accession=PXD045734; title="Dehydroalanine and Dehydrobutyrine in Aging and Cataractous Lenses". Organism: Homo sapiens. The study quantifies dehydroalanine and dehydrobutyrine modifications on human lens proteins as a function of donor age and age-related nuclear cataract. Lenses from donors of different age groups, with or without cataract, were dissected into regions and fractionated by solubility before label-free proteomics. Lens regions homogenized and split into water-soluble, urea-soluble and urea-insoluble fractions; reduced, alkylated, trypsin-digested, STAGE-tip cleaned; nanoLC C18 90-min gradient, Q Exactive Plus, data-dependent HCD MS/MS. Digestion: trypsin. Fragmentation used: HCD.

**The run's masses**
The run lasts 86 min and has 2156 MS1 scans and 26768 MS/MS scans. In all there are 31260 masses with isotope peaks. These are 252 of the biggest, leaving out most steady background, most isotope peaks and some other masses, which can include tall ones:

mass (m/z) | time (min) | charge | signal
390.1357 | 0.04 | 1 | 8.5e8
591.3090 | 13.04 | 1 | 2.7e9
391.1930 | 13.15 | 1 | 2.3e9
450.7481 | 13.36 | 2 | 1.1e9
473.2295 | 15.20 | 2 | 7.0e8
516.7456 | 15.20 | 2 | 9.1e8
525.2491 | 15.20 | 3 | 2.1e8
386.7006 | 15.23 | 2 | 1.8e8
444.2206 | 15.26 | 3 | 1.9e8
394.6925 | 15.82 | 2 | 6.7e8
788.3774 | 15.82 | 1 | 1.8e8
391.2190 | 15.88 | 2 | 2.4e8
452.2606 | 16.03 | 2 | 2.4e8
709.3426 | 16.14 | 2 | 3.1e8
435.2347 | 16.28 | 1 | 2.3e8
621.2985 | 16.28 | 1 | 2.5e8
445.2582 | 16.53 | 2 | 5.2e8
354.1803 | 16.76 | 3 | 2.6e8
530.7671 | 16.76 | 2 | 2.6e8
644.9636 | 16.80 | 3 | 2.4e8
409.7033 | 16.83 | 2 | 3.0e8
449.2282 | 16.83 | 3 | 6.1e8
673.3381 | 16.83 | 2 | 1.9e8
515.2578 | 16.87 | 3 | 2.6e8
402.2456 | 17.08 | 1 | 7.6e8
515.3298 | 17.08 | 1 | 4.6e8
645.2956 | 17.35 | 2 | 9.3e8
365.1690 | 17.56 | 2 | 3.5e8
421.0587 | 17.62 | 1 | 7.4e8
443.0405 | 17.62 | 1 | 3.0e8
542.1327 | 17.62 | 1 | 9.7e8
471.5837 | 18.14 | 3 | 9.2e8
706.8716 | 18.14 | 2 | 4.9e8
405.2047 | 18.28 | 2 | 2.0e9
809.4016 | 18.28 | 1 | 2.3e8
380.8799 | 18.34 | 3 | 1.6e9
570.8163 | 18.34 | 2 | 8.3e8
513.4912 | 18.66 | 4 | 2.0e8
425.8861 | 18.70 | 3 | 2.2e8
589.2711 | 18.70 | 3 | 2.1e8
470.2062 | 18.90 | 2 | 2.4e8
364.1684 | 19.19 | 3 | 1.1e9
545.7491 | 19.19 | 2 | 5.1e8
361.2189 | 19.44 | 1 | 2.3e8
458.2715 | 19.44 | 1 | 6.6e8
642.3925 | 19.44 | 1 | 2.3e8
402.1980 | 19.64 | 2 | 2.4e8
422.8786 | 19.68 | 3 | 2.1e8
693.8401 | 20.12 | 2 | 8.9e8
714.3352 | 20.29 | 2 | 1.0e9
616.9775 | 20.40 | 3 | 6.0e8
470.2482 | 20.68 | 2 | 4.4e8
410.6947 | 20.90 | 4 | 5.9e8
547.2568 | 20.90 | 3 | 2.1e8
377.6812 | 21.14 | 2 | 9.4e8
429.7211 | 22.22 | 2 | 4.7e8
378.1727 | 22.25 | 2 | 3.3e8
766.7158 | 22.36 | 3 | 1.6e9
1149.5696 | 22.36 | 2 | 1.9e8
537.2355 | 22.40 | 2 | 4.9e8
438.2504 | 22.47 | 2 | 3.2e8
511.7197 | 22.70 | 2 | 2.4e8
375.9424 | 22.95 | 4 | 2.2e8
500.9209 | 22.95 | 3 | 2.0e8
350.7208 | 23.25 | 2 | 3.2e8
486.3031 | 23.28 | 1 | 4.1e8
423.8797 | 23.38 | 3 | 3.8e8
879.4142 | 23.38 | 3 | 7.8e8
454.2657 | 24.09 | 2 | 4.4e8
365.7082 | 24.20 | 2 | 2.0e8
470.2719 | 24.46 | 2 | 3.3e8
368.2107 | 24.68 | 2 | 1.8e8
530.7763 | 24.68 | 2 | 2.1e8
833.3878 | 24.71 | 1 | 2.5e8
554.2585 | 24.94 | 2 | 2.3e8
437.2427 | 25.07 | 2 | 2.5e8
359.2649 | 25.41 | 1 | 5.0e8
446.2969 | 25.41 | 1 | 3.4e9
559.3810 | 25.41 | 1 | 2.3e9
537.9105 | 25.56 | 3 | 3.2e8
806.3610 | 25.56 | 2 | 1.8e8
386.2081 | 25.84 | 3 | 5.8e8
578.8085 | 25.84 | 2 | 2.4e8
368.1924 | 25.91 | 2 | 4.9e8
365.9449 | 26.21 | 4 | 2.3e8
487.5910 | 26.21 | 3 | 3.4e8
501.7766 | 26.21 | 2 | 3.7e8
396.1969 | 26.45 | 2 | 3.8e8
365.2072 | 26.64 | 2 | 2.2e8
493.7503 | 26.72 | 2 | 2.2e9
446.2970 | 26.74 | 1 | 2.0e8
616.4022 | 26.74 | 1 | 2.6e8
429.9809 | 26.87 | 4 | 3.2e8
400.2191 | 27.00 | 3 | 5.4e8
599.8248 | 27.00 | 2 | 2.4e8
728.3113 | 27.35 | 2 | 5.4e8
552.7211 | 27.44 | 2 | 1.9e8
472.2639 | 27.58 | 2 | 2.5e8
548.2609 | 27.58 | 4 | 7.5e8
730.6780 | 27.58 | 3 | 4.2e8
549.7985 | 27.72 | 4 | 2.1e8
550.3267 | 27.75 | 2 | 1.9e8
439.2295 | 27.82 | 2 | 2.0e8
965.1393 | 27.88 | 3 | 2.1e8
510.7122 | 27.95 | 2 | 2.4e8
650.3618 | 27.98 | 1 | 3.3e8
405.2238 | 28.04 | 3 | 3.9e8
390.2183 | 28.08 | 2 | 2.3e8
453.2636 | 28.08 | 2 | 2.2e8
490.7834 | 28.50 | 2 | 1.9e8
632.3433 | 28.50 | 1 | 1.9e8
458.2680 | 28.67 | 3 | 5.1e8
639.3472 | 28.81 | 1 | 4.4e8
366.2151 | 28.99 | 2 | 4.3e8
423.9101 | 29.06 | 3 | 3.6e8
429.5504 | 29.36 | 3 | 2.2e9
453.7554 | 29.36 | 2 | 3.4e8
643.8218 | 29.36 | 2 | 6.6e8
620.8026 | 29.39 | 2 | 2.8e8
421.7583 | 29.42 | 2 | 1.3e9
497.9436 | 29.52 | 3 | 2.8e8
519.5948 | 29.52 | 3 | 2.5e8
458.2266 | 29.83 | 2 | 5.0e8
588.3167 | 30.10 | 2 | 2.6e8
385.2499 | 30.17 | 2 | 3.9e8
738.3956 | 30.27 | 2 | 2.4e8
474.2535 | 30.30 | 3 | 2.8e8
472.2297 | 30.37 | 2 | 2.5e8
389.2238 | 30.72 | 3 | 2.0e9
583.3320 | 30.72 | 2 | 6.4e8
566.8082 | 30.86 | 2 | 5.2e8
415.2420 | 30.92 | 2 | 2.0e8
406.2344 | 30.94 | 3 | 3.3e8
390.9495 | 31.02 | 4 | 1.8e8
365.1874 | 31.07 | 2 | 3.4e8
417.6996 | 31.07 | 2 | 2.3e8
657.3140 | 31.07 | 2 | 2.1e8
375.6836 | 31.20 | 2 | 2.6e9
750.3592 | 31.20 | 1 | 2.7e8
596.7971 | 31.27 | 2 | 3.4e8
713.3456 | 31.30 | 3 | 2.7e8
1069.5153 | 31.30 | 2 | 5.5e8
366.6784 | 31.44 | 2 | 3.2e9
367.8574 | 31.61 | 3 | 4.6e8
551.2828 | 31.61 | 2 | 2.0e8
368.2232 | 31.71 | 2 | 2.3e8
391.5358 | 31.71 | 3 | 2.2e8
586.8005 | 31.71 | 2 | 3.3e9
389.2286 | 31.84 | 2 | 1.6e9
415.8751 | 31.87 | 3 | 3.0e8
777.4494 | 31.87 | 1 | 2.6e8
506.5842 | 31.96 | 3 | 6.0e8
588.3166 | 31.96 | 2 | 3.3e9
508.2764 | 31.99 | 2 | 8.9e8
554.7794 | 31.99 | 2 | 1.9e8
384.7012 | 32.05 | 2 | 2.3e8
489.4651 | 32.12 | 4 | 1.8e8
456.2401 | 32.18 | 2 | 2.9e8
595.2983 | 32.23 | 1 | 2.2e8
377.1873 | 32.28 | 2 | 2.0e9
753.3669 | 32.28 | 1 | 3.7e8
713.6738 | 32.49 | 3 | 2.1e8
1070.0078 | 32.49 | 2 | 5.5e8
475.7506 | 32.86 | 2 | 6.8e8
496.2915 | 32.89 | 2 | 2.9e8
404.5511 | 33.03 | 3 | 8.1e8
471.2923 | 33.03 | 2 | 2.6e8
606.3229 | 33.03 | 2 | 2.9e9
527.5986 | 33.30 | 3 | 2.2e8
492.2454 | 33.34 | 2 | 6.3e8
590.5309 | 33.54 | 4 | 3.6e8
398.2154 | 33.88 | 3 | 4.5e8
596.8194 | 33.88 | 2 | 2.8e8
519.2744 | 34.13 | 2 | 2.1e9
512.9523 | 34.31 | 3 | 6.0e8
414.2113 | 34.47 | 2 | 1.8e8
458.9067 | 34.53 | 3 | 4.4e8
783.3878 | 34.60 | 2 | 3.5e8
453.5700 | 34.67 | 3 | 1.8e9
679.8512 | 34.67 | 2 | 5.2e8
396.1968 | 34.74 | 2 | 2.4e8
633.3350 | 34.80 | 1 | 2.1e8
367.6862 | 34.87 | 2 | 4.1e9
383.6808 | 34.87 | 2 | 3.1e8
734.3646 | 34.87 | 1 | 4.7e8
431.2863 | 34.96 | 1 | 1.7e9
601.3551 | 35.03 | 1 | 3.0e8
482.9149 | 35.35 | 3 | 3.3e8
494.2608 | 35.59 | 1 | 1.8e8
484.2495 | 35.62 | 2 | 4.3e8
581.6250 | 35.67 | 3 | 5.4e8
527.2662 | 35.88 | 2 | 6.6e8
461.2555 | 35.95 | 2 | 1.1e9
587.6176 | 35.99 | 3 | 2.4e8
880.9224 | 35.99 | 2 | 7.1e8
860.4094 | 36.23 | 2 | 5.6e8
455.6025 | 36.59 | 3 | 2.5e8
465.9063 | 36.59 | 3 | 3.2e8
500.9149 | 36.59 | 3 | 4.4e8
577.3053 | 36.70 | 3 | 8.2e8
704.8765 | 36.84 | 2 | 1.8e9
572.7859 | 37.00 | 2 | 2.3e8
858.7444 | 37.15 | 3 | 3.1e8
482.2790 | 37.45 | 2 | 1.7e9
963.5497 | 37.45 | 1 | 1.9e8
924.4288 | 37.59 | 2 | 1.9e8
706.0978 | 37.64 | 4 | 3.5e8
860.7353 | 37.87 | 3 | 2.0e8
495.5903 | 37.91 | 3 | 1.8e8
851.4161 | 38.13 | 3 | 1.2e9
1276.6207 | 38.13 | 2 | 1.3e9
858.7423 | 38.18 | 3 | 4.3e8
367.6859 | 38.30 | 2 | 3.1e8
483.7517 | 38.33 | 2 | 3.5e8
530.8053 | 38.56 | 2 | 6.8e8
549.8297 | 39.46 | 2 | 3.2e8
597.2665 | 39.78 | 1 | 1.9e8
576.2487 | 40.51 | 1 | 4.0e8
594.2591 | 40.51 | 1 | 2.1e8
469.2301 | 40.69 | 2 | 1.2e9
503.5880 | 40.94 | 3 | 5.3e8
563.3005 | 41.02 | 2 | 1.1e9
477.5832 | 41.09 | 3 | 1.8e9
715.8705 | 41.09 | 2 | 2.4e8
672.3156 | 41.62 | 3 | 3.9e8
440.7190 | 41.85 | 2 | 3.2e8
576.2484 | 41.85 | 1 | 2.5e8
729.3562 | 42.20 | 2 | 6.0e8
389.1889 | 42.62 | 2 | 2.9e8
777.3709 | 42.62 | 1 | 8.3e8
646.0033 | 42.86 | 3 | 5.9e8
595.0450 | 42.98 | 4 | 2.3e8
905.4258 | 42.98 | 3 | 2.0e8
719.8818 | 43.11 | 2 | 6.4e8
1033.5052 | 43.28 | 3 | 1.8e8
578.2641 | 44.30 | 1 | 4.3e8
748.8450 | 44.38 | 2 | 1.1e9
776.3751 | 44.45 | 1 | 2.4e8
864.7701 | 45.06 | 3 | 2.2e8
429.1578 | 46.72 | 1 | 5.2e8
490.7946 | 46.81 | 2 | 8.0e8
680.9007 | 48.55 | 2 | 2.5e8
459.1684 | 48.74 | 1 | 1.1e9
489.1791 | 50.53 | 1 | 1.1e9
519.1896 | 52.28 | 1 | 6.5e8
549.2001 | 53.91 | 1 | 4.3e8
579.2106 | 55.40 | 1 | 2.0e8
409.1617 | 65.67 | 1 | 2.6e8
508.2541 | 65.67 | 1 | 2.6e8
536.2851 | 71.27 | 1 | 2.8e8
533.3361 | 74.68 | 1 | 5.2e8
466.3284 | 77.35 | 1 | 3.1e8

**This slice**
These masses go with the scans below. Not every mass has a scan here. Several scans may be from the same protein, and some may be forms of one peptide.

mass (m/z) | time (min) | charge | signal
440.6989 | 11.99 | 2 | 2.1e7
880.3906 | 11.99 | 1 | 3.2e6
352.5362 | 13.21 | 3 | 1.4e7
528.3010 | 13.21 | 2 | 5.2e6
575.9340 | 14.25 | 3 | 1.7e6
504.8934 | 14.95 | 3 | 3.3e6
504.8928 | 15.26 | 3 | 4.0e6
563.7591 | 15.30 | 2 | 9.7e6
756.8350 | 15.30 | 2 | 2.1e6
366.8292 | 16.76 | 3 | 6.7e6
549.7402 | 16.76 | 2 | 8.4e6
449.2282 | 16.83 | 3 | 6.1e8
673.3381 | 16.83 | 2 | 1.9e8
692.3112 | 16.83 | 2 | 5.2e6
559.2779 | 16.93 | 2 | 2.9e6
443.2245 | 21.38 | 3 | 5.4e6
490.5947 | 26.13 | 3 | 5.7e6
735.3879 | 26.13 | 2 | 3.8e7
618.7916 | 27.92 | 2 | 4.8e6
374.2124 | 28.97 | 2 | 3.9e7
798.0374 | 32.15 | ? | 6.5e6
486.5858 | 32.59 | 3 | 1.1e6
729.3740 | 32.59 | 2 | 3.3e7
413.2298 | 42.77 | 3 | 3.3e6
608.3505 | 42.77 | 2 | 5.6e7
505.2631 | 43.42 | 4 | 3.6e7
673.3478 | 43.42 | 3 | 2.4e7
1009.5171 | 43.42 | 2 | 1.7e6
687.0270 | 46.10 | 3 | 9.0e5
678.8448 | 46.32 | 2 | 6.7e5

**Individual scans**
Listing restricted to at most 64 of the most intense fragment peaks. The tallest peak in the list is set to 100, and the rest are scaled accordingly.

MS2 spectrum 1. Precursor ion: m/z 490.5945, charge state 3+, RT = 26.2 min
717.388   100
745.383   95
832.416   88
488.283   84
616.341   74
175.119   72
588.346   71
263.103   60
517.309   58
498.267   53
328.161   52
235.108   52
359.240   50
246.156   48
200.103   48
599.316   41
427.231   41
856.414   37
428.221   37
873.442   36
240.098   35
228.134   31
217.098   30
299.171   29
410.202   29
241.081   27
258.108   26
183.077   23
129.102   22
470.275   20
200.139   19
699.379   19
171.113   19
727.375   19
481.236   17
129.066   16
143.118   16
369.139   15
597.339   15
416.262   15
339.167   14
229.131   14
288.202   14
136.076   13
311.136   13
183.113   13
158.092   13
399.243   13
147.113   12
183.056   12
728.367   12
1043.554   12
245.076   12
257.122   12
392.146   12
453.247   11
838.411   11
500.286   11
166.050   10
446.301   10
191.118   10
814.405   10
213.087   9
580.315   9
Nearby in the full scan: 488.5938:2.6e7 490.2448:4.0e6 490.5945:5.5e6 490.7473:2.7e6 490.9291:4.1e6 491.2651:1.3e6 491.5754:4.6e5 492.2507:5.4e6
Assignments: internal-VA-CO at 143.118 | y1-NH3+ at 158.092 | internal-VA at 171.113 | y1+ at 175.119 | b2-NH3+ at 183.077 | b2+ at 200.103 | internal-QV-CO at 200.139 | internal-QV at 228.134 | y2-NH3+ at 229.131 | internal-QE-H2O at 240.098 | y2+ at 246.156 | internal-QQ at 257.122 | internal-QE at 258.108 | internal-QVA at 299.171 | b3-NH3+ at 311.136 | b3+ at 328.161 | y3+ at 359.240 | b4-NH3+ at 410.202 | b4+ at 427.231 | y7-H2O++ at 428.221 | y4-H2O+ at 470.275 | b5-NH3+ at 481.236 | y4+ at 488.283 | b5+ at 498.267 | b6-NH3+ at 580.315 | b6+ at 597.339 | y5-NH3+ at 599.316 | y5+ at 616.341 | y6-H2O+ at 727.375 | y6+ at 745.383 | y7-NH3+ at 856.414 | y7+ at 873.442 | y9+ at 1043.554
Top hit: AQQVAVQEQEIAR
Estimated confidence: secure, 99%

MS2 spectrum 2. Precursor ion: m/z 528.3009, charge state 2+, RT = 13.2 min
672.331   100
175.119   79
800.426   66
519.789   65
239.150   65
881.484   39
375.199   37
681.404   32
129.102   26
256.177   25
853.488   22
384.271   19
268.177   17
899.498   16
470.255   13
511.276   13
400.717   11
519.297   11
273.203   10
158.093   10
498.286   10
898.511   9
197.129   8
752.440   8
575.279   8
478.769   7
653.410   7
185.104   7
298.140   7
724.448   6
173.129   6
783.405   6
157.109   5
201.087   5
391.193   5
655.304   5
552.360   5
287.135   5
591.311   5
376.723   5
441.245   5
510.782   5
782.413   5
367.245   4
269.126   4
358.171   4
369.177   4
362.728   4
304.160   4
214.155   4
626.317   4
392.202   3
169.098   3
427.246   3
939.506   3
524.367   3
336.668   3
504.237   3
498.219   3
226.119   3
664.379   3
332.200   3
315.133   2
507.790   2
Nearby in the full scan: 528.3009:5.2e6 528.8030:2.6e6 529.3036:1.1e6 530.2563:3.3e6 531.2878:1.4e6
Assignments: y1-H2O+ at 157.109 | y1-NH3+ at 158.093 | internal-PA at 169.098 | y1+ at 175.119 | internal-AE at 201.087 | b2-NH3+ at 239.150 | b2+ at 256.177 | y2-NH3+ at 287.135 | internal-PAE at 298.140 | y2+ at 304.160 | b6-H2O++ at 332.200 | y6++ at 336.668 | y3-NH3+ at 358.171 | b3-NH3+ at 367.245 | internal-PAEA at 369.177 | y3+ at 375.199 | b7++ at 376.723 | b3+ at 384.271 | y7-NH3++ at 392.202 | y7++ at 400.717 | b8++ at 441.245 | y8-NH3++ at 470.255 | y8++ at 478.769 | internal-PAEAE at 498.219 | y4+ at 504.237 | prec-H2O++ at 519.297 | prec-NH3++ at 519.789 | a5+ at 524.367 | b5+ at 552.360 | y5+ at 575.279 | a6+ at 653.410 | y6-NH3+ at 655.304 | b6-NH3+ at 664.379 | y6+ at 672.331 | b6+ at 681.404 | a7+ at 724.448 | b7+ at 752.440 | y7-H2O+ at 782.413 | y7-NH3+ at 783.405 | y7+ at 800.426 | a8+ at 853.488 | b8+ at 881.484 | y8-NH3+ at 939.506
Top hit: VRKPAEAER
Estimated confidence: secure, 99%

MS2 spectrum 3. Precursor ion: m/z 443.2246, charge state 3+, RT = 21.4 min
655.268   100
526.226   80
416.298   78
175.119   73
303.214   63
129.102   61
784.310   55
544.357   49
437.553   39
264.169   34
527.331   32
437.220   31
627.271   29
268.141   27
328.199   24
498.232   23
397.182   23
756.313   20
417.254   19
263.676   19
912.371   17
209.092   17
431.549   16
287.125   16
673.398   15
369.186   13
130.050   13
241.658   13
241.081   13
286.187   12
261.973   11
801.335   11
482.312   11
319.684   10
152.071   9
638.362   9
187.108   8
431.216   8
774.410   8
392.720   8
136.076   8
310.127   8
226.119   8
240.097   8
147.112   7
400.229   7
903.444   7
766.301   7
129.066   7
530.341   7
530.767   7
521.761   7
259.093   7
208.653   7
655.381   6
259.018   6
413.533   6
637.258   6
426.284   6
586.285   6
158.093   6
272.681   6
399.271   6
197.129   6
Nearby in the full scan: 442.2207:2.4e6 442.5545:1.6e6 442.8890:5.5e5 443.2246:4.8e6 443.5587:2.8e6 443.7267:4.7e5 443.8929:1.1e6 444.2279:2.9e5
Assignments: y1-NH3+ at 158.093 | y1+ at 175.119 | y3++ at 208.653 | internal-EE[-18.0106] at 241.081 | internal-EE at 259.093 | y4-NH3++ at 264.169 | b2-H2O+ at 268.141 | y4++ at 272.681 | y2-NH3+ at 286.187 | y2+ at 303.214 | y5-H2O++ at 328.199 | y6++ at 392.720 | b3-H2O+ at 397.182 | y3-NH3+ at 399.271 | y3+ at 416.298 | prec-H2O+++ at 437.220 | prec-NH3+++ at 437.553 | y8++ at 521.761 | b4-H2O+ at 526.226 | y4-NH3+ at 527.331 | y4+ at 544.357 | a5+ at 627.271 | b5-H2O+ at 637.258 | b5+ at 655.268 | y5+ at 673.398 | a6+ at 756.313 | b6-H2O+ at 766.301 | b6+ at 784.310 | b7+ at 912.371
Top hit: EREEE[-18.0106]EQLKR
Estimated confidence: favoured, 65%
Runners-up: EREE[-18.0106]EEQLKR (outside chance, 10%); ERE[-18.0106]EEEQLKR (outside chance, 5%); E[-18.0106]REEEEQLKR (outside chance, 5%)
Localization is not certain.

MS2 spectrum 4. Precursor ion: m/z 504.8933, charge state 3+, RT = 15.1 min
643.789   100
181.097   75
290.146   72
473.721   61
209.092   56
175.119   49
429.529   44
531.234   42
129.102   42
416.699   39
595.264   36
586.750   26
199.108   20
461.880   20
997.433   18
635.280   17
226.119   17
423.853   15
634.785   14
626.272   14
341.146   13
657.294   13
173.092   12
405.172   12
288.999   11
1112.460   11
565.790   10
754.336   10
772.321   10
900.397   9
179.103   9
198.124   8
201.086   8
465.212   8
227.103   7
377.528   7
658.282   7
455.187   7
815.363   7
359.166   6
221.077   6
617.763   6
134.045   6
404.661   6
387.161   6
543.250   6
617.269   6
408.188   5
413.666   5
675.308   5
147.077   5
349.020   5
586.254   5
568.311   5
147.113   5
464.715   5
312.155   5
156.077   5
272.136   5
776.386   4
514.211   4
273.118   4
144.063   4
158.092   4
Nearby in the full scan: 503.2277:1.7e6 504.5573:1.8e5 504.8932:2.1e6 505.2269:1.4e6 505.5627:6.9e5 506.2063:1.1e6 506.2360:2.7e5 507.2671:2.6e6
Assignments: y1-NH3+ at 158.092 | y1+ at 175.119 | internal-PQ-CO at 198.124 | a2+ at 199.108 | b2-H2O+ at 209.092 | internal-PQ at 226.119 | b2+ at 227.103 | y2-H2O+ at 272.136 | y2-NH3+ at 273.118 | y2+ at 290.146 | internal-PQD at 341.146 | y6-H2O++ at 359.166 | y3-H2O+ at 387.161 | y3+ at 405.172 | y7-NH3++ at 408.188 | y7++ at 416.699 | y11+++ at 429.529 | internal-PQDN at 455.187 | y12+++ at 461.880 | y8-H2O++ at 464.715 | y8-NH3++ at 465.212 | y8++ at 473.721 | y9++ at 531.234 | internal-PSSRD at 543.250 | y10-H2O++ at 586.254 | y10-NH3++ at 586.750 | y10++ at 595.264 | y11-H2O++ at 634.785 | y11-NH3++ at 635.280 | y11++ at 643.789 | internal-PSSRDD at 658.282 | y7-NH3+ at 815.363
Top hit: EPPQDNPSSRDDR
Estimated confidence: secure, 99%

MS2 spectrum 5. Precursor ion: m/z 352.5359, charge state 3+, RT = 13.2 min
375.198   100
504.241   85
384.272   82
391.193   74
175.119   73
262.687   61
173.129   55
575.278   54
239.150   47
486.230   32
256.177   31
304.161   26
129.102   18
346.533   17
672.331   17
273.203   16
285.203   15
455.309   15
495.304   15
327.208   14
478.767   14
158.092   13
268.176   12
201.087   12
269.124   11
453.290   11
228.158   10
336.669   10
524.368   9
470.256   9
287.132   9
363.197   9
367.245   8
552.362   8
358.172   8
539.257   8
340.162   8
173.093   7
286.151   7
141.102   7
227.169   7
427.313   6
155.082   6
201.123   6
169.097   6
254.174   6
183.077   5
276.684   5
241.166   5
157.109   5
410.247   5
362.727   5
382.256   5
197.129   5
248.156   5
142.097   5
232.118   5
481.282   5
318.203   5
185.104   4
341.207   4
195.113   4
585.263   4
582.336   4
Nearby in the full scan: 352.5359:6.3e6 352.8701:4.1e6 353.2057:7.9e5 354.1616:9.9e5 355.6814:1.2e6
Same neutral mass as scan 2, in a different charge state and at about the same time. Shared peaks include that scan's y1+, y2+, y3+, y4+, y5+, y6+, y6++ and y8++.
Assignments: internal-PA-CO at 141.102 | y1-H2O+ at 157.109 | y1-NH3+ at 158.092 | internal-PA at 169.097 | internal-AE-CO at 173.093 | y1+ at 175.119 | internal-AE-H2O at 183.077 | internal-AE at 201.087 | b2-NH3+ at 239.150 | b4++ at 241.166 | b2+ at 256.177 | b5++ at 276.684 | internal-RK at 285.203 | y2-H2O+ at 286.151 | y2-NH3+ at 287.132 | y2+ at 304.161 | y6++ at 336.669 | b6++ at 341.207 | prec-H2O+++ at 346.533 | y3-NH3+ at 358.172 | b3-NH3+ at 367.245 | y3+ at 375.198 | internal-RKP at 382.256 | b3+ at 384.272 | internal-RKPA at 453.290 | y8-NH3++ at 470.256 | y8++ at 478.767 | y4-H2O+ at 486.230 | y4+ at 504.241 | a5+ at 524.368 | b5+ at 552.362 | y5+ at 575.278 | y6+ at 672.331
Top hit: VRKPAEAER
Estimated confidence: secure, 99%

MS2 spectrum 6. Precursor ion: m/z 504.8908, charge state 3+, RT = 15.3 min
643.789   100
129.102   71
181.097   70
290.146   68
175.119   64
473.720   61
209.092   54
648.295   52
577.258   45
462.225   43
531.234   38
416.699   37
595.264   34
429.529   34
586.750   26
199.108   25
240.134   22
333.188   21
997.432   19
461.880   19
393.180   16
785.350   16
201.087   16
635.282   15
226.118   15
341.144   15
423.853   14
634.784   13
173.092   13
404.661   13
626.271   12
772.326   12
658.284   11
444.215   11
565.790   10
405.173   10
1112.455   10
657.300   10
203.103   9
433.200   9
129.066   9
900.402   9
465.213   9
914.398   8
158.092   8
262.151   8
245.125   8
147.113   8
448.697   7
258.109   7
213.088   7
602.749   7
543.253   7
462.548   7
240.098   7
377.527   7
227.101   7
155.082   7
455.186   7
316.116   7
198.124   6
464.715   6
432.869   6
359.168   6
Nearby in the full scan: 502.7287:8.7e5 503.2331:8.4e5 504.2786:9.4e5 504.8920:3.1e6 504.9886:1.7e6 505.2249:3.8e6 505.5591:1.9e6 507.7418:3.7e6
Same precursor as scan 4 and at about the same time. Recurring here: that scan's y3+, y7++, y8++, y9++, y10++, y11++, y11+++ and y12+++.
Assignments: y1-NH3+ at 158.092 | y1+ at 175.119 | internal-PQ-CO at 198.124 | a2+ at 199.108 | b2-H2O+ at 209.092 | internal-PQ at 226.118 | b2+ at 227.101 | y2+ at 290.146 | internal-PQD at 341.144 | y6-H2O++ at 359.168 | y3+ at 405.173 | y7++ at 416.699 | y11+++ at 429.529 | internal-PQDN at 455.186 | y12+++ at 461.880 | y8-H2O++ at 464.715 | y8++ at 473.720 | y9++ at 531.234 | internal-PSSRD at 543.253 | y10-NH3++ at 586.750 | y10++ at 595.264 | y11-H2O++ at 634.784 | y11-NH3++ at 635.282 | y11++ at 643.789
Top hit: EPPQDNPSSRDDR
Estimated confidence: probable, 90%

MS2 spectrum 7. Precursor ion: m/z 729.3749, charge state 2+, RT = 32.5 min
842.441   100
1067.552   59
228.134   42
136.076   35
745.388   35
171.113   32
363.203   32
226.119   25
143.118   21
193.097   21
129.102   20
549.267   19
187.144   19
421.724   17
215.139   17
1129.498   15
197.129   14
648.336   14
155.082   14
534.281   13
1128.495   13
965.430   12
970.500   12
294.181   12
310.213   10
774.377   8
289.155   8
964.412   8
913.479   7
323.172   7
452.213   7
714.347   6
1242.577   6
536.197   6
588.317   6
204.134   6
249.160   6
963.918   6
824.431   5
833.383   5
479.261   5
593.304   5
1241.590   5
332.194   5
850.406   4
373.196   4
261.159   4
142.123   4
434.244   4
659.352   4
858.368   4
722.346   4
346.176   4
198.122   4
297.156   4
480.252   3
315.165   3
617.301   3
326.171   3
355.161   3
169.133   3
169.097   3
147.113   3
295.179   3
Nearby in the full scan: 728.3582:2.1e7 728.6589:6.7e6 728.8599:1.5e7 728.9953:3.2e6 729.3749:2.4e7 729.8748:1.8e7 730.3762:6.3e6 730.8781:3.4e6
Assignments: y1-H2O+ at 129.102 | imm Y at 136.076 | a2+ at 143.118 | y1+ at 147.113 | internal-PG at 155.082 | internal-AP at 169.097 | b2+ at 171.113 | internal-PGA at 226.119 | b3+ at 228.134 | y2+ at 294.181 | internal-PGAP at 323.172 | internal-PAAD at 355.161 | internal-APPP at 363.203 | y7++ at 373.196 | y8++ at 421.724 | internal-PPAAD at 452.213 | y11++ at 534.281 | internal-PPPAAD at 549.267 | y6+ at 648.336 | y7+ at 745.388 | y8-H2O+ at 824.431 | y8+ at 842.441 | y9+ at 913.479 | y10+ at 970.500 | y11+ at 1067.552
Top hit: AVGYPGAPPPAADFK
Estimated confidence: secure, 99%

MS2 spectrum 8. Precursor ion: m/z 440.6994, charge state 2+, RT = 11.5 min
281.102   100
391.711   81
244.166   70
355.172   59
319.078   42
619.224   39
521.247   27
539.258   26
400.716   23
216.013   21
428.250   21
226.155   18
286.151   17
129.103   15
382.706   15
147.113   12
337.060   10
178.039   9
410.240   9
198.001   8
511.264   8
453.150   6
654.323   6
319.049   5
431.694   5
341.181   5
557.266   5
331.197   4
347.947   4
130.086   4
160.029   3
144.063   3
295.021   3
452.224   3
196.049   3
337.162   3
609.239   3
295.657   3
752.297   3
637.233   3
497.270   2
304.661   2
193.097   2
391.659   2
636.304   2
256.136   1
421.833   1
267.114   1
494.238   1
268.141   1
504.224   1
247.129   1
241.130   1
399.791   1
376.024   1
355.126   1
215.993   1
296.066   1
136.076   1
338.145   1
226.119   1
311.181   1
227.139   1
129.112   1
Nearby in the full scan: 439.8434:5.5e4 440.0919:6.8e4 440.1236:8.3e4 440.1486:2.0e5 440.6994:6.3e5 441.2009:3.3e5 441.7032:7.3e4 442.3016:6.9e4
Assignments: y1-H2O+ at 129.103 | a1+ at 129.112 | y1-NH3+ at 130.086 | y1+ at 147.113 | y2-H2O+ at 226.155 | y2-NH3+ at 227.139 | y2+ at 244.166 | b2-H2O+ at 268.141 | b2+ at 286.151 | y3+ at 331.197 | b3-H3PO4+ at 355.172 | prec-H3PO4++ at 391.711 | y4-H2O+ at 410.240 | y4+ at 428.250 | prec-H2O++ at 431.694 | b4-H3PO4+ at 452.224 | b3+ at 453.150 | y5-H3PO4+ at 497.270 | b5-H3PO4+ at 539.258 | a5+ at 609.239 | b5-H2O+ at 619.224 | b6-H3PO4+ at 636.304 | b5+ at 637.233
Top hit: RES[+79.9663]PSPK
Estimated confidence: secure, 99%

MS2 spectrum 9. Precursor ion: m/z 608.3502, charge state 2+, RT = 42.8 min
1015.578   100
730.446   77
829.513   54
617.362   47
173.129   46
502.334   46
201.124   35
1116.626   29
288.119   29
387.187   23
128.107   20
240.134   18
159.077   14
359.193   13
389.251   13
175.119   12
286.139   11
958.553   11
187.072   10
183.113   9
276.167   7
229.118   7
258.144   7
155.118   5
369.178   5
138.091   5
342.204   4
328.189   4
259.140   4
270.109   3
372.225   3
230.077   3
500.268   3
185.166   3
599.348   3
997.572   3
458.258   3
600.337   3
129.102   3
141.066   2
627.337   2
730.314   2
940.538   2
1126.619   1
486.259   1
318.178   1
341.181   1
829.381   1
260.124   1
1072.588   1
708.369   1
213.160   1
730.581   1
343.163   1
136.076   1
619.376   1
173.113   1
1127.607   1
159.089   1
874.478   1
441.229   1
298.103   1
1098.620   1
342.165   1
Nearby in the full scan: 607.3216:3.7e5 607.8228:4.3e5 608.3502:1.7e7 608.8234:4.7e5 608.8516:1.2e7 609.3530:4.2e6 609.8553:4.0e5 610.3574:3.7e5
Assignments: internal-TG-H2O at 141.066 | internal-TG at 159.077 | a2+ at 173.129 | y1+ at 175.119 | b2-H2O+ at 183.113 | internal-VL-CO at 185.166 | internal-GE at 187.072 | b2+ at 201.124 | internal-VL at 213.160 | internal-EV at 229.118 | b3-H2O+ at 240.134 | b3+ at 258.144 | y2-NH3+ at 259.140 | internal-TGE-H2O at 270.109 | y2+ at 276.167 | internal-GEV at 286.139 | internal-TGE at 288.119 | internal-VLD at 328.189 | internal-EVL at 342.204 | a4+ at 359.193 | b4-H2O+ at 369.178 | y3-NH3+ at 372.225 | b4+ at 387.187 | y3+ at 389.251 | a5+ at 458.258 | b5+ at 486.259 | y4+ at 502.334 | y5-NH3+ at 600.337 | y5+ at 617.362 | y6+ at 730.446 | y7+ at 829.513 | b9+ at 940.538 | y8+ at 958.553 | y9-H2O+ at 997.572 | y9+ at 1015.578 | y10-H2O+ at 1098.620 | y10+ at 1116.626
Top hit: VTGEVLDILTR
Estimated confidence: secure, 99%

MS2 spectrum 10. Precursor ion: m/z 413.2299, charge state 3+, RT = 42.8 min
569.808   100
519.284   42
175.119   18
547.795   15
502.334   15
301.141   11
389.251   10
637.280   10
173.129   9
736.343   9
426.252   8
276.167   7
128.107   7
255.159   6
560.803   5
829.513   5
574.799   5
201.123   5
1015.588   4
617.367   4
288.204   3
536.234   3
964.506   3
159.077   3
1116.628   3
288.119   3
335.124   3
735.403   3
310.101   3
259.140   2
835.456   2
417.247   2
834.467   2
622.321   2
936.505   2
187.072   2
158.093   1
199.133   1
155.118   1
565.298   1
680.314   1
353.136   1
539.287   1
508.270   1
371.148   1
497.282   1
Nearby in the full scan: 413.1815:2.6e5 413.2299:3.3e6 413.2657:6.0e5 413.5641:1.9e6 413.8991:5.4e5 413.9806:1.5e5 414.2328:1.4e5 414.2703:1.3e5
Against scan 9, this peptide measures about 21.98 Da heavier. The peaks in common include scan 9's b2+, y1+, y2+, y3+, y4+, y5+ and y7+.
Assignments: y1-NH3+ at 158.093 | internal-TG at 159.077 | a2+ at 173.129 | y1+ at 175.119 | b2+ at 201.123 | y2-NH3+ at 259.140 | y2+ at 276.167 | internal-TGE[+21.9819] at 310.101 | y3+ at 389.251 | y4+ at 502.334 | y9++ at 519.284 | y10-H2O++ at 560.803 | y10++ at 569.808 | y5+ at 617.367 | b7+ at 736.343 | y7+ at 829.513
Top hit: VTGEVLDILTR with a sodium ion in place of a proton (+21.982 Da); the site is not settled
Estimated confidence: probable, 90%

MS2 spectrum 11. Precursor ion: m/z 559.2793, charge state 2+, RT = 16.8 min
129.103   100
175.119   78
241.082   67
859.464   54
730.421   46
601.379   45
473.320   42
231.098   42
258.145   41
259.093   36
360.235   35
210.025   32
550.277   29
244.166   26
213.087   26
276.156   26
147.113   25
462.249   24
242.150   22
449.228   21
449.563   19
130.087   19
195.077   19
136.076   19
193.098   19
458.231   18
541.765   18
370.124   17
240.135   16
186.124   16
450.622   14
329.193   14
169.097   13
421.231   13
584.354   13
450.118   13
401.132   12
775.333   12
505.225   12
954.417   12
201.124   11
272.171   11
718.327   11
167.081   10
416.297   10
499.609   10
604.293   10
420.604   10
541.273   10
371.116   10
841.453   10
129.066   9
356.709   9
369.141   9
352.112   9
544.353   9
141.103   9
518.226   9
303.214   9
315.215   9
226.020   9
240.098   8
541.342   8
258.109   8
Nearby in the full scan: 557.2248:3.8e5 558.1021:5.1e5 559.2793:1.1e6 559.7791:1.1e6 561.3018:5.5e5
Assignments: y1+ at 175.119 | a2+ at 231.098 | b2-H2O+ at 241.082 | b2+ at 259.093 | y5-H2O++ at 356.709 | y2+ at 360.235 | b3-H2O+ at 370.124 | y6-H2O++ at 421.231 | y3+ at 473.320 | prec-H2O++ at 550.277 | y4-NH3+ at 584.354 | y4+ at 601.379 | y5+ at 730.421 | y6-H2O+ at 841.453 | y6+ at 859.464
Top hit: EEEEQLK[+57.0215]R
Estimated confidence: favoured, 75%

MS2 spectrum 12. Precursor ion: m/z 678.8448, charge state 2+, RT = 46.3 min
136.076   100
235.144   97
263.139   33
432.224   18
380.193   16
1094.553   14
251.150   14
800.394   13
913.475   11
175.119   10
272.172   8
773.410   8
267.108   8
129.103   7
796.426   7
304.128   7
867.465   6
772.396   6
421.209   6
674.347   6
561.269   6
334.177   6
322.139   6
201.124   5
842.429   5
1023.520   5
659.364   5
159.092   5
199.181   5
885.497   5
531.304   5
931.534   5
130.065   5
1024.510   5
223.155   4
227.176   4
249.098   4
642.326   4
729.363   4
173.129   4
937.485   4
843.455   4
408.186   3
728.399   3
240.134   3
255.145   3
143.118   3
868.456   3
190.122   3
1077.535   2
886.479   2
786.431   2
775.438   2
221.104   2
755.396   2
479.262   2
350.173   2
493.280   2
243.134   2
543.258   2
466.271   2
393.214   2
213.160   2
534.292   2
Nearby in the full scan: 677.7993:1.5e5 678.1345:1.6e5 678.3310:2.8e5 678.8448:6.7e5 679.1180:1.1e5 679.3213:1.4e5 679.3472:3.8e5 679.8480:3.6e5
Assignments: imm Y at 136.076 | internal-VL at 213.160 | internal-HL-CO at 223.155 | a2+ at 235.144 | internal-LE at 243.134 | internal-EH-H2O at 249.098 | internal-HL at 251.150 | b2+ at 263.139 | internal-EH at 267.108 | internal-ASY-H2O at 304.128 | internal-ASY at 322.139 | b3+ at 334.177 | internal-SYV at 350.173 | internal-LEH at 380.193 | a4+ at 393.214 | b4+ at 421.209 | y3+ at 432.224 | internal-VLEH at 479.262 | internal-LEHL at 493.280 | y4-H2O+ at 543.258 | y4+ at 561.269 | y5+ at 674.347 | y6+ at 773.410 | b7+ at 796.426 | y8+ at 1023.520 | y9+ at 1094.553
Top hit: YVASYVLEHLY
Estimated confidence: secure, 99%

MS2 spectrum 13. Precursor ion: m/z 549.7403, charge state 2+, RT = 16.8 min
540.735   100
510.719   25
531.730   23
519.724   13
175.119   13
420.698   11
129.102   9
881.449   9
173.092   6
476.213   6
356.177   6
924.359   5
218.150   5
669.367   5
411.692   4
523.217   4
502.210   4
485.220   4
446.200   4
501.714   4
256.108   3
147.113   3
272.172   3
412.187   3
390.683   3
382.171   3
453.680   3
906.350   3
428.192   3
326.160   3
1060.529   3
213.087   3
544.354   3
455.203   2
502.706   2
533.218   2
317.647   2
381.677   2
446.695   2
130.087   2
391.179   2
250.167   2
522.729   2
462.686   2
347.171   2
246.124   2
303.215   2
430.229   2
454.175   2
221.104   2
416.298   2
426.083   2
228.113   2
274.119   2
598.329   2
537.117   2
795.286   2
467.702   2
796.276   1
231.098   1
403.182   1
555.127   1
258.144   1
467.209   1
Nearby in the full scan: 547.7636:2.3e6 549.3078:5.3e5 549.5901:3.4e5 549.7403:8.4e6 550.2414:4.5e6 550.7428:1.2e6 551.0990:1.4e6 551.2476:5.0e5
Assignments: y1+ at 175.119 | a2+ at 231.098 | y2+ at 303.215 | y6-H2O++ at 411.692 | y6-NH3++ at 412.187 | y3+ at 416.298 | y6++ at 420.698 | b3+ at 426.083 | b7-H2O++ at 453.680 | b7-NH3++ at 454.175 | b7++ at 462.686 | y7-H2O++ at 476.213 | y7++ at 485.220 | b4-H2O+ at 537.117 | prec-H2O++ at 540.735 | y4+ at 544.354 | b4+ at 555.127 | b6+ at 796.276 | b7-H2O+ at 906.350 | b7+ at 924.359
Top hit: EEEEQLKR with a calcium ion in place of two protons (+37.947 Da) (unlocalised)
Estimated confidence: probable, 90%

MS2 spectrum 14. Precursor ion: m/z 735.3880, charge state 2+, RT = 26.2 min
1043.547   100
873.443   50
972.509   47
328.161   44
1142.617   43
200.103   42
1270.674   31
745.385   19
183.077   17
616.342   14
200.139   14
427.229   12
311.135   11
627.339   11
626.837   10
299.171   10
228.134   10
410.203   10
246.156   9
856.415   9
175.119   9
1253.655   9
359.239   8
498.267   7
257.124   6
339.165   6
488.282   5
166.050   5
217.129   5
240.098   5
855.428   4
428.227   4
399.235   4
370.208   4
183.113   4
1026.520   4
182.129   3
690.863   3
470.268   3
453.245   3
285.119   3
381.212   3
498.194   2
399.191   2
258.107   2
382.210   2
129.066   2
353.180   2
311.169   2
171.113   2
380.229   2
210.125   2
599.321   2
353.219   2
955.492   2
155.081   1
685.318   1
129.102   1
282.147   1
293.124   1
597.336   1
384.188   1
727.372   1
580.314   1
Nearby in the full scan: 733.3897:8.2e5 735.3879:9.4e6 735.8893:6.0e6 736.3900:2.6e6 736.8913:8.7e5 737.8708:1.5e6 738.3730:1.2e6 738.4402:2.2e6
The same neutral mass as scan 1, in a different charge state and at about the same time. The peaks in common include scan 1's y1+, y2+, y3+, y4+, y5+, y6+, y7+ and y9+.
Assignments: internal-VA at 171.113 | y1+ at 175.119 | b2-NH3+ at 183.077 | b2+ at 200.103 | internal-QV-CO at 200.139 | internal-QV at 228.134 | internal-QE-H2O at 240.098 | y2+ at 246.156 | internal-QQ at 257.124 | internal-QE at 258.107 | internal-QVA at 299.171 | b3-NH3+ at 311.135 | b3+ at 328.161 | y3+ at 359.239 | a4+ at 399.235 | b4-NH3+ at 410.203 | b4+ at 427.229 | y4-H2O+ at 470.268 | y4+ at 488.282 | b5+ at 498.267 | b6-NH3+ at 580.314 | b6+ at 597.336 | y5+ at 616.342 | y11-H2O++ at 626.837 | y11-H2O++ M+1 at 627.339 | y12-H2O++ at 690.863 | y6-H2O+ at 727.372 | y6+ at 745.385 | y7-H2O+ at 855.428 | y7-NH3+ at 856.415 | y7+ at 873.443 | y8-NH3+ at 955.492 | y8+ at 972.509 | y9-NH3+ at 1026.520 | y9+ at 1043.547 | y10+ at 1142.617 | y11-NH3+ at 1253.655 | y11+ at 1270.674
Top hit: AQQVAVQEQEIAR
Estimated confidence: secure, 99%

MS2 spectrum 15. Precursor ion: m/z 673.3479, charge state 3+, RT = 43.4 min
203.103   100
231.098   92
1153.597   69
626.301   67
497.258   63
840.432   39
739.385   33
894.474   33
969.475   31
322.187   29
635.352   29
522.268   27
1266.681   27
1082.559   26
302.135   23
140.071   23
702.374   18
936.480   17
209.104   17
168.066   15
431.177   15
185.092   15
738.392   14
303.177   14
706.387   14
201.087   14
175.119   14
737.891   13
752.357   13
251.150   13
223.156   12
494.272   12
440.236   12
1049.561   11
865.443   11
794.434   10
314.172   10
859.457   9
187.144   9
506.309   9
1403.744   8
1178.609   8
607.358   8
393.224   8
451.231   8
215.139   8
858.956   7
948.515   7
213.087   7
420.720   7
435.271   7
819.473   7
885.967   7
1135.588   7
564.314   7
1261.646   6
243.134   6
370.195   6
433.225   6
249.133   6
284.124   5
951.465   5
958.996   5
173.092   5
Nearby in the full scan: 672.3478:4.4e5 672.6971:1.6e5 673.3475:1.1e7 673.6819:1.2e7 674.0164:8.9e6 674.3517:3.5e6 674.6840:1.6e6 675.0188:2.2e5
Assignments: internal-EA-CO at 173.092 | y1+ at 175.119 | internal-TL-CO at 187.144 | internal-EA at 201.087 | a2+ at 203.103 | internal-AH at 209.104 | b2-H2O+ at 213.087 | internal-TL at 215.139 | internal-HI-CO at 223.156 | b2+ at 231.098 | internal-EI at 243.134 | y4++ at 249.133 | internal-HI at 251.150 | b3-H2O+ at 284.124 | b3+ at 302.135 | y2+ at 303.177 | internal-AEI at 314.172 | internal-IAH at 322.187 | y6++ at 370.195 | internal-AHIA at 393.224 | y7++ at 420.720 | b4+ at 431.177 | b8++ at 433.225 | internal-IAHI at 435.271 | y3+ at 440.236 | internal-EIAH at 451.231 | y4+ at 497.258 | y5+ at 626.301 | y12++ at 702.374 | y13++ at 737.891 | y13++ M+1 at 738.392 | y6+ at 739.385 | b7+ at 752.357 | y14++ at 794.434 | y7+ at 840.432 | y15++ at 858.956 | y15++ M+1 at 859.457 | b8+ at 865.443 | y16-NH3++ at 885.967 | y16++ at 894.474 | b9+ at 936.480 | y8-H2O+ at 951.465 | y17++ at 958.996 | y8+ at 969.475 | b10+ at 1049.561 | y9+ at 1082.559 | y10-H2O+ at 1135.588 | y10+ at 1153.597 | b11+ at 1178.609 | b12-H2O+ at 1261.646 | y11+ at 1266.681 | y12+ at 1403.744
Top hit: TEAEIAHIALETLEGHQR
Estimated confidence: secure, 99%

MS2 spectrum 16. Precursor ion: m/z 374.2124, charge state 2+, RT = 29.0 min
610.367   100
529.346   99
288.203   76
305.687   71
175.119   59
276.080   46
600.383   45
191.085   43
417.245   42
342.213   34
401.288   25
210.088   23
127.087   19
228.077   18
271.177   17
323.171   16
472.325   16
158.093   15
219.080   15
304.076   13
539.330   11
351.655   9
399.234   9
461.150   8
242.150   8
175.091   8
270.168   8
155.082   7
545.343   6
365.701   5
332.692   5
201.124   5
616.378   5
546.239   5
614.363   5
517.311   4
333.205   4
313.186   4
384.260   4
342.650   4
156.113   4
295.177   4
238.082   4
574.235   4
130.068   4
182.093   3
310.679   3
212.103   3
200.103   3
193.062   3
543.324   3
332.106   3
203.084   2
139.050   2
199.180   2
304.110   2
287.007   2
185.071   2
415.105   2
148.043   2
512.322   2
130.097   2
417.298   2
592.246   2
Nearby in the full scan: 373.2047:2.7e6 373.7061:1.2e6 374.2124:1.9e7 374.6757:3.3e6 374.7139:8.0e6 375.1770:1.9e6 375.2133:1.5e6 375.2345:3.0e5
Assignments: b2-CH4SO+ at 155.082 | y1-NH3+ at 158.093 | y1+ at 175.119 | a2+ at 191.085 | internal-AGA at 200.103 | b3-CH4SO+ at 212.103 | b2+ at 219.080 | internal-GAL at 242.150 | y2-NH3+ at 271.177 | y2+ at 288.203 | internal-AGAL at 313.186 | prec-CH4SO++ at 342.213 | prec-NH3++ at 365.701 | y3-NH3+ at 384.260 | y3+ at 401.288 | y4+ at 472.325 | y5-NH3+ at 512.322 | y5+ at 529.346 | y6+ at 600.383
Top hit: M[+15.9949]AGALLR
Estimated confidence: secure, 99%

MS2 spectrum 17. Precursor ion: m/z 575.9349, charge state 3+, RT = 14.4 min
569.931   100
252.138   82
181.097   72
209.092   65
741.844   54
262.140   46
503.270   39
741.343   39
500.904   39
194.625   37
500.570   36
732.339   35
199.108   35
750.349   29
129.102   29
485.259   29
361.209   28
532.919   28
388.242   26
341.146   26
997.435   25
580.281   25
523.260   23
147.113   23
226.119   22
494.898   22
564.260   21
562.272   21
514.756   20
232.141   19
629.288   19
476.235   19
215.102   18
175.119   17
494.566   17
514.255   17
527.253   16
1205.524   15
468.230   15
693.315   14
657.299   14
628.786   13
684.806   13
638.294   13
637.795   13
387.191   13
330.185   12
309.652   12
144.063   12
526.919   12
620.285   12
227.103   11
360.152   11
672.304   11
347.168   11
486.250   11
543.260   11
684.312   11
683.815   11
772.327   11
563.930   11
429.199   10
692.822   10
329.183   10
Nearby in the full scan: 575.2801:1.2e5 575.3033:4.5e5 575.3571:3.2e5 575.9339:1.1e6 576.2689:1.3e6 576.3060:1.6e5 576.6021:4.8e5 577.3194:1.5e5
Against scan 4, the neutral mass is about 213.12 Da heavier. Shared peaks include scan 4's b2+ and y1+. Moved by the same mass, divided by the ion's charge: that scan's y2+ to 503.270 (y4+ here), y7++ to 523.260 (y9++ here), y8++ to 580.281 (y10++ here), y9++ to 637.795 (y11++ here), y11++ to 750.349 (y13++ here).
Assignments: y1+ at 175.119 | y3++ at 194.625 | a2+ at 199.108 | b2-H2O+ at 209.092 | internal-PQ at 226.119 | b2+ at 227.103 | y2+ at 232.141 | y4++ at 252.138 | y5++ at 309.652 | internal-PQD at 341.146 | y3+ at 388.242 | y4-H2O+ at 485.259 | y13+++ at 500.570 | y13+++ M+1 at 500.904 | y4+ at 503.270 | y9-H2O++ at 514.255 | y9-H2O++ M+1 at 514.756 | y9++ at 523.260 | y14+++ at 532.919 | internal-RDDR at 543.260 | prec-H2O+++ at 569.931 | y10++ at 580.281 | y11-H2O++ at 628.786 | y11-NH3++ at 629.288 | y11++ at 637.795 | y11++ M+1 at 638.294 | y12-H2O++ at 692.822 | y12-NH3++ at 693.315 | y13-H2O++ at 741.343 | y13-NH3++ at 741.844 | y13++ at 750.349 | b11-H2O+ at 1205.524
Top hit: EPPQDNPSSRDDRGR
Estimated confidence: secure, 99%

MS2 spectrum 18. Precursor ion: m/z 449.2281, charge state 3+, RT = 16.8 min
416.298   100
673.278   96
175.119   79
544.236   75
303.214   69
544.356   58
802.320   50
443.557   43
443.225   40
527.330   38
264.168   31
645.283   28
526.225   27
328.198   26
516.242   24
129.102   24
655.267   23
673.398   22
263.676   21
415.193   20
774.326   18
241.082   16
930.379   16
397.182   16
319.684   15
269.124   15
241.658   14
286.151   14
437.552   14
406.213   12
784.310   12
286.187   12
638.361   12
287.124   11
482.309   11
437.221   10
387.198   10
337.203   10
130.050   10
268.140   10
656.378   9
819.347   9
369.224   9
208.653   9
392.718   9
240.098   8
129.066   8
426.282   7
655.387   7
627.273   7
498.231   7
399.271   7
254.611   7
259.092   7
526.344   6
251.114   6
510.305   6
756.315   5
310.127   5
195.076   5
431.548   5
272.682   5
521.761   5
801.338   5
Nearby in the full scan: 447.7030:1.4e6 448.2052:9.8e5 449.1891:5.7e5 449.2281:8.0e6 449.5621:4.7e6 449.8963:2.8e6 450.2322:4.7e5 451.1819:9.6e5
Against scan 13, this peptide measures about 247.20 Da heavier. The peaks in common include that scan's y1+, y2+, y3+ and y4+. Shifted by that mass: scan 13's b3+ to 673.278 (b5+ here), b4+ to 802.320 (b6+ here).
Assignments: y1+ at 175.119 | y3++ at 208.653 | internal-EE-H2O at 241.082 | internal-EE at 259.092 | y4-NH3++ at 264.168 | b2-H2O+ at 268.140 | b2-NH3+ at 269.124 | y4++ at 272.682 | b2+ at 286.151 | y2-NH3+ at 286.187 | y2+ at 303.214 | y5-H2O++ at 328.198 | y5++ at 337.203 | a3+ at 387.198 | y6-H2O++ at 392.718 | b3-H2O+ at 397.182 | y3-NH3+ at 399.271 | y9+++ at 406.213 | b3+ at 415.193 | y3+ at 416.298 | prec-H2O+++ at 443.225 | prec-NH3+++ at 443.557 | a4+ at 516.242 | y8-H2O++ at 521.761 | b4-H2O+ at 526.225 | y4-H2O+ at 526.344 | y4-NH3+ at 527.330 | b4+ at 544.236 | y4+ at 544.356 | a5+ at 645.283 | b5-H2O+ at 655.267 | y5-H2O+ at 655.387 | y5-NH3+ at 656.378 | b5+ at 673.278 | y5+ at 673.398 | a6+ at 774.326 | b6-H2O+ at 784.310 | b6+ at 802.320 | b7+ at 930.379
Top hit: EREEEEQLKR
Estimated confidence: secure, 99%

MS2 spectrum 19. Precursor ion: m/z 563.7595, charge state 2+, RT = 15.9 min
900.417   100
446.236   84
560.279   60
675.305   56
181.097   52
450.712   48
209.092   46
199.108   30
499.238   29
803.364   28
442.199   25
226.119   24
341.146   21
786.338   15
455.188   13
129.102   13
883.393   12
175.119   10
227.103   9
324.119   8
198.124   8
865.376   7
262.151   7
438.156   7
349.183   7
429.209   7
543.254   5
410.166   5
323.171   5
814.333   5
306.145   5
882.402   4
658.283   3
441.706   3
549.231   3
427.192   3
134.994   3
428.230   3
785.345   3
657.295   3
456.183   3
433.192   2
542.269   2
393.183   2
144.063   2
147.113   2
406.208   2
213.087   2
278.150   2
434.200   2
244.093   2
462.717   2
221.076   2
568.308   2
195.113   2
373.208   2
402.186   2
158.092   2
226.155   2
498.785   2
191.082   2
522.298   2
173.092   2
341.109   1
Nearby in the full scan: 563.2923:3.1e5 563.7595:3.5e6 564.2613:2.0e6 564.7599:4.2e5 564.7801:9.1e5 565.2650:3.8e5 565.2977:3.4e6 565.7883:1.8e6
Against scan 6, this peptide measures about 386.15 Da lighter. Shared peaks include that scan's b2+ and y1+. Shifted by that mass, divided by the ion's charge: that scan's y10++ to 402.186 (y7++ here), y11++ to 450.712 (y8++ here).
Assignments: y1-NH3+ at 158.092 | y1+ at 175.119 | internal-PP at 195.113 | internal-PQ-CO at 198.124 | a2+ at 199.108 | b2-H2O+ at 209.092 | internal-PQ at 226.119 | b2+ at 227.103 | internal-QD at 244.093 | y2+ at 262.151 | b3-H2O+ at 306.145 | internal-PPQ at 323.171 | internal-PQD at 341.146 | y3+ at 349.183 | y7-H2O++ at 393.183 | y7++ at 402.186 | y4-H2O+ at 428.230 | y4-NH3+ at 429.209 | b4-H2O+ at 434.200 | y8-H2O++ at 441.706 | y8-NH3++ at 442.199 | y4+ at 446.236 | y8++ at 450.712 | internal-PQDN at 455.188 | y9++ at 499.238 | y5-H2O+ at 542.269 | y5-NH3+ at 543.254 | b5-H2O+ at 549.231 | y5+ at 560.279 | y6-H2O+ at 657.295 | y6-NH3+ at 658.283 | y6+ at 675.305 | y7-NH3+ at 786.338 | y7+ at 803.364 | b8+ at 865.376 | y8-H2O+ at 882.402 | y8-NH3+ at 883.393 | y8+ at 900.417
Top hit: EPPQDNPSSR
Estimated confidence: secure, 99%

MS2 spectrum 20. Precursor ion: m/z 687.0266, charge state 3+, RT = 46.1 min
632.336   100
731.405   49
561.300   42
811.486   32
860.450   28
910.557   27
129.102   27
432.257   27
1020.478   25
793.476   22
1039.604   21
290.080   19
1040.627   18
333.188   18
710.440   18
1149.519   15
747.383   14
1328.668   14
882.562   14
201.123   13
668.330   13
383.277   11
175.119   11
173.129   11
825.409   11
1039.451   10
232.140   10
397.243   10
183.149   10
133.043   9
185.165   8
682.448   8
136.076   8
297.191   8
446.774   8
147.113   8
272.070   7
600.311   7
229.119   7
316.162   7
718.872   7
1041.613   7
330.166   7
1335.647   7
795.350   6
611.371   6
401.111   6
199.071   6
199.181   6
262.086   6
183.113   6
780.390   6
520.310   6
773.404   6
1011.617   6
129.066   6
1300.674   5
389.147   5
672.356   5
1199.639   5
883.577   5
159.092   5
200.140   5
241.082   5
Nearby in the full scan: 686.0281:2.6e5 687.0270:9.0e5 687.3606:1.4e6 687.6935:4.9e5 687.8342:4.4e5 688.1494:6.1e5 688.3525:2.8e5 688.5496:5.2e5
Assignments: imm C(cam) at 133.043 | internal-VT-CO at 173.129 | y1+ at 175.119 | internal-VT-H2O at 183.113 | a2+ at 199.181 | internal-VT at 201.123 | internal-VE at 229.119 | y2+ at 232.140 | internal-EC[+57.0215]-CO at 262.086 | internal-EC[+57.0215]-H2O at 272.070 | internal-EC[+57.0215] at 290.080 | y3-NH3+ at 316.162 | internal-TVE at 330.166 | y3+ at 333.188 | b3+ at 383.277 | internal-VEC[+57.0215] at 389.147 | b7-H2O++ at 397.243 | y4+ at 432.257 | b8-H2O++ at 446.774 | y5+ at 561.300 | b5+ at 611.371 | y6+ at 632.336 | a6+ at 682.448 | b6+ at 710.440 | y7+ at 731.405 | b7-H2O+ at 793.476 | b7+ at 811.486 | y8+ at 860.450 | a8+ at 882.562 | b8+ at 910.557 | y9+ at 1020.478 | b9+ at 1039.604 | y10+ at 1149.519 | b10+ at 1199.639 | a11+ at 1300.674 | b11+ at 1328.668
Top hit: LIRPMVTVEC[+57.0215]EVAEVTGR
Estimated confidence: secure, 99%

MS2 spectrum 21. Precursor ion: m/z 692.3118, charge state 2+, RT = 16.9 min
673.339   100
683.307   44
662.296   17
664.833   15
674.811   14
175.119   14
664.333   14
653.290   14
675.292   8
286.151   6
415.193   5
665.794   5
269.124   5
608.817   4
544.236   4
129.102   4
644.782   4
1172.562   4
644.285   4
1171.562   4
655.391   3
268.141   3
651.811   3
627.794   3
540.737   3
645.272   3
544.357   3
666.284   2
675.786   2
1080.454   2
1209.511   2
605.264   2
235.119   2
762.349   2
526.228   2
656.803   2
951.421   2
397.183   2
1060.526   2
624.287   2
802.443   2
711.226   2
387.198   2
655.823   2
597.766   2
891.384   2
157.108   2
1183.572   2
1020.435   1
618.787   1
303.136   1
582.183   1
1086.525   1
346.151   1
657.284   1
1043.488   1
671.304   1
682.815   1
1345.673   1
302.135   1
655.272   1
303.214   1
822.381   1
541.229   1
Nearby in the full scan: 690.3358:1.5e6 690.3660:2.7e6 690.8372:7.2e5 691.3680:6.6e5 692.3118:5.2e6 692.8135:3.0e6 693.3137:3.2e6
Assignments: nothing assigned
Top hit: none found

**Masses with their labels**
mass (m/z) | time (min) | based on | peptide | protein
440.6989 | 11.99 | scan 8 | RES[+79.9663]PSPK | GJA3
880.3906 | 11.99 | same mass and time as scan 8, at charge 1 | RES[+79.9663]PSPK | GJA3
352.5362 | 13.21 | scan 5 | VRKPAEAER | FLOT1
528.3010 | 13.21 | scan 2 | VRKPAEAER | FLOT1
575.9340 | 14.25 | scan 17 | EPPQDNPSSRDDRGR | GJA3
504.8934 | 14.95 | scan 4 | EPPQDNPSSRDDR | GJA3
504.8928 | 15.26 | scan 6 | EPPQDNPSSRDDR | GJA3
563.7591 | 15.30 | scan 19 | EPPQDNPSSR | GJA3
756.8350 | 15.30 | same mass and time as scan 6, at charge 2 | EPPQDNPSSRDDR | GJA3
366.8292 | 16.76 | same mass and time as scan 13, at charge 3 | EEEEQLKR with a calcium ion in place of two protons (+37.947 Da) (unlocalised) | GJA3
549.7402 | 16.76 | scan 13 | EEEEQLKR plus a calcium ion in place of two protons (+37.947 Da), site not determined | GJA3
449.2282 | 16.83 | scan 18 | EREEEEQLKR | GJA3
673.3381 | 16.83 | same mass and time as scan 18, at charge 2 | EREEEEQLKR | GJA3
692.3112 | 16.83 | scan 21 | no label | -
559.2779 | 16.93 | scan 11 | EEEEQLK[+57.0215]R (uncertain) | GJA3, if the peptide is right
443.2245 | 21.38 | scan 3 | EREEE[-18.0106]EQLKR (site uncertain) | GJA3
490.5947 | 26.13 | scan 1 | AQQVAVQEQEIAR | FLOT1
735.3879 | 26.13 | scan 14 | AQQVAVQEQEIAR | FLOT1
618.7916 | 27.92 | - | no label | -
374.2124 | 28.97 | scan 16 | M[+15.9949]AGALLR | GJA3
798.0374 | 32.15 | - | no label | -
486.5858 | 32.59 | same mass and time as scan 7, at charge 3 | AVGYPGAPPPAADFK | GJA3
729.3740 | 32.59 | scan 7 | AVGYPGAPPPAADFK | GJA3
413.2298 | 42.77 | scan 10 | VTGEVLDILTR + a sodium ion in place of a proton (+21.982 Da) (site open) | FLOT1
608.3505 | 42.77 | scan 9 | VTGEVLDILTR | FLOT1
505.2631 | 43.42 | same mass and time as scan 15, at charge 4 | TEAEIAHIALETLEGHQR | FLOT1
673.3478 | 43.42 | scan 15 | TEAEIAHIALETLEGHQR | FLOT1
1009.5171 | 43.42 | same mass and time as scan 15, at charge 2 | TEAEIAHIALETLEGHQR | FLOT1
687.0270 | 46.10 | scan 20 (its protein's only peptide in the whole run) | LIRPMVTVEC[+57.0215]EVAEVTGR | NEU3 (rests on one peptide)
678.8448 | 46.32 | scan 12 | YVASYVLEHLY | CPB1

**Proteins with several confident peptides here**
- Scans 1, 2, 5, 9, 10, 14 and 15: 4 peptides of Flotillin-1 (FLOT1, O75955). These scans cover residues 92-109, 262-274, 283-291 and 393-403 of its 427 residues.
- Scans 3, 4, 6, 7, 8, 13, 16, 17, 18 and 19: 8 peptides of Gap junction alpha-3 protein (GJA3, Q9Y6H8). These scans cover residues 108-138, 141-147 and 284-298 of its 435 residues. Scan 11 may belong here too.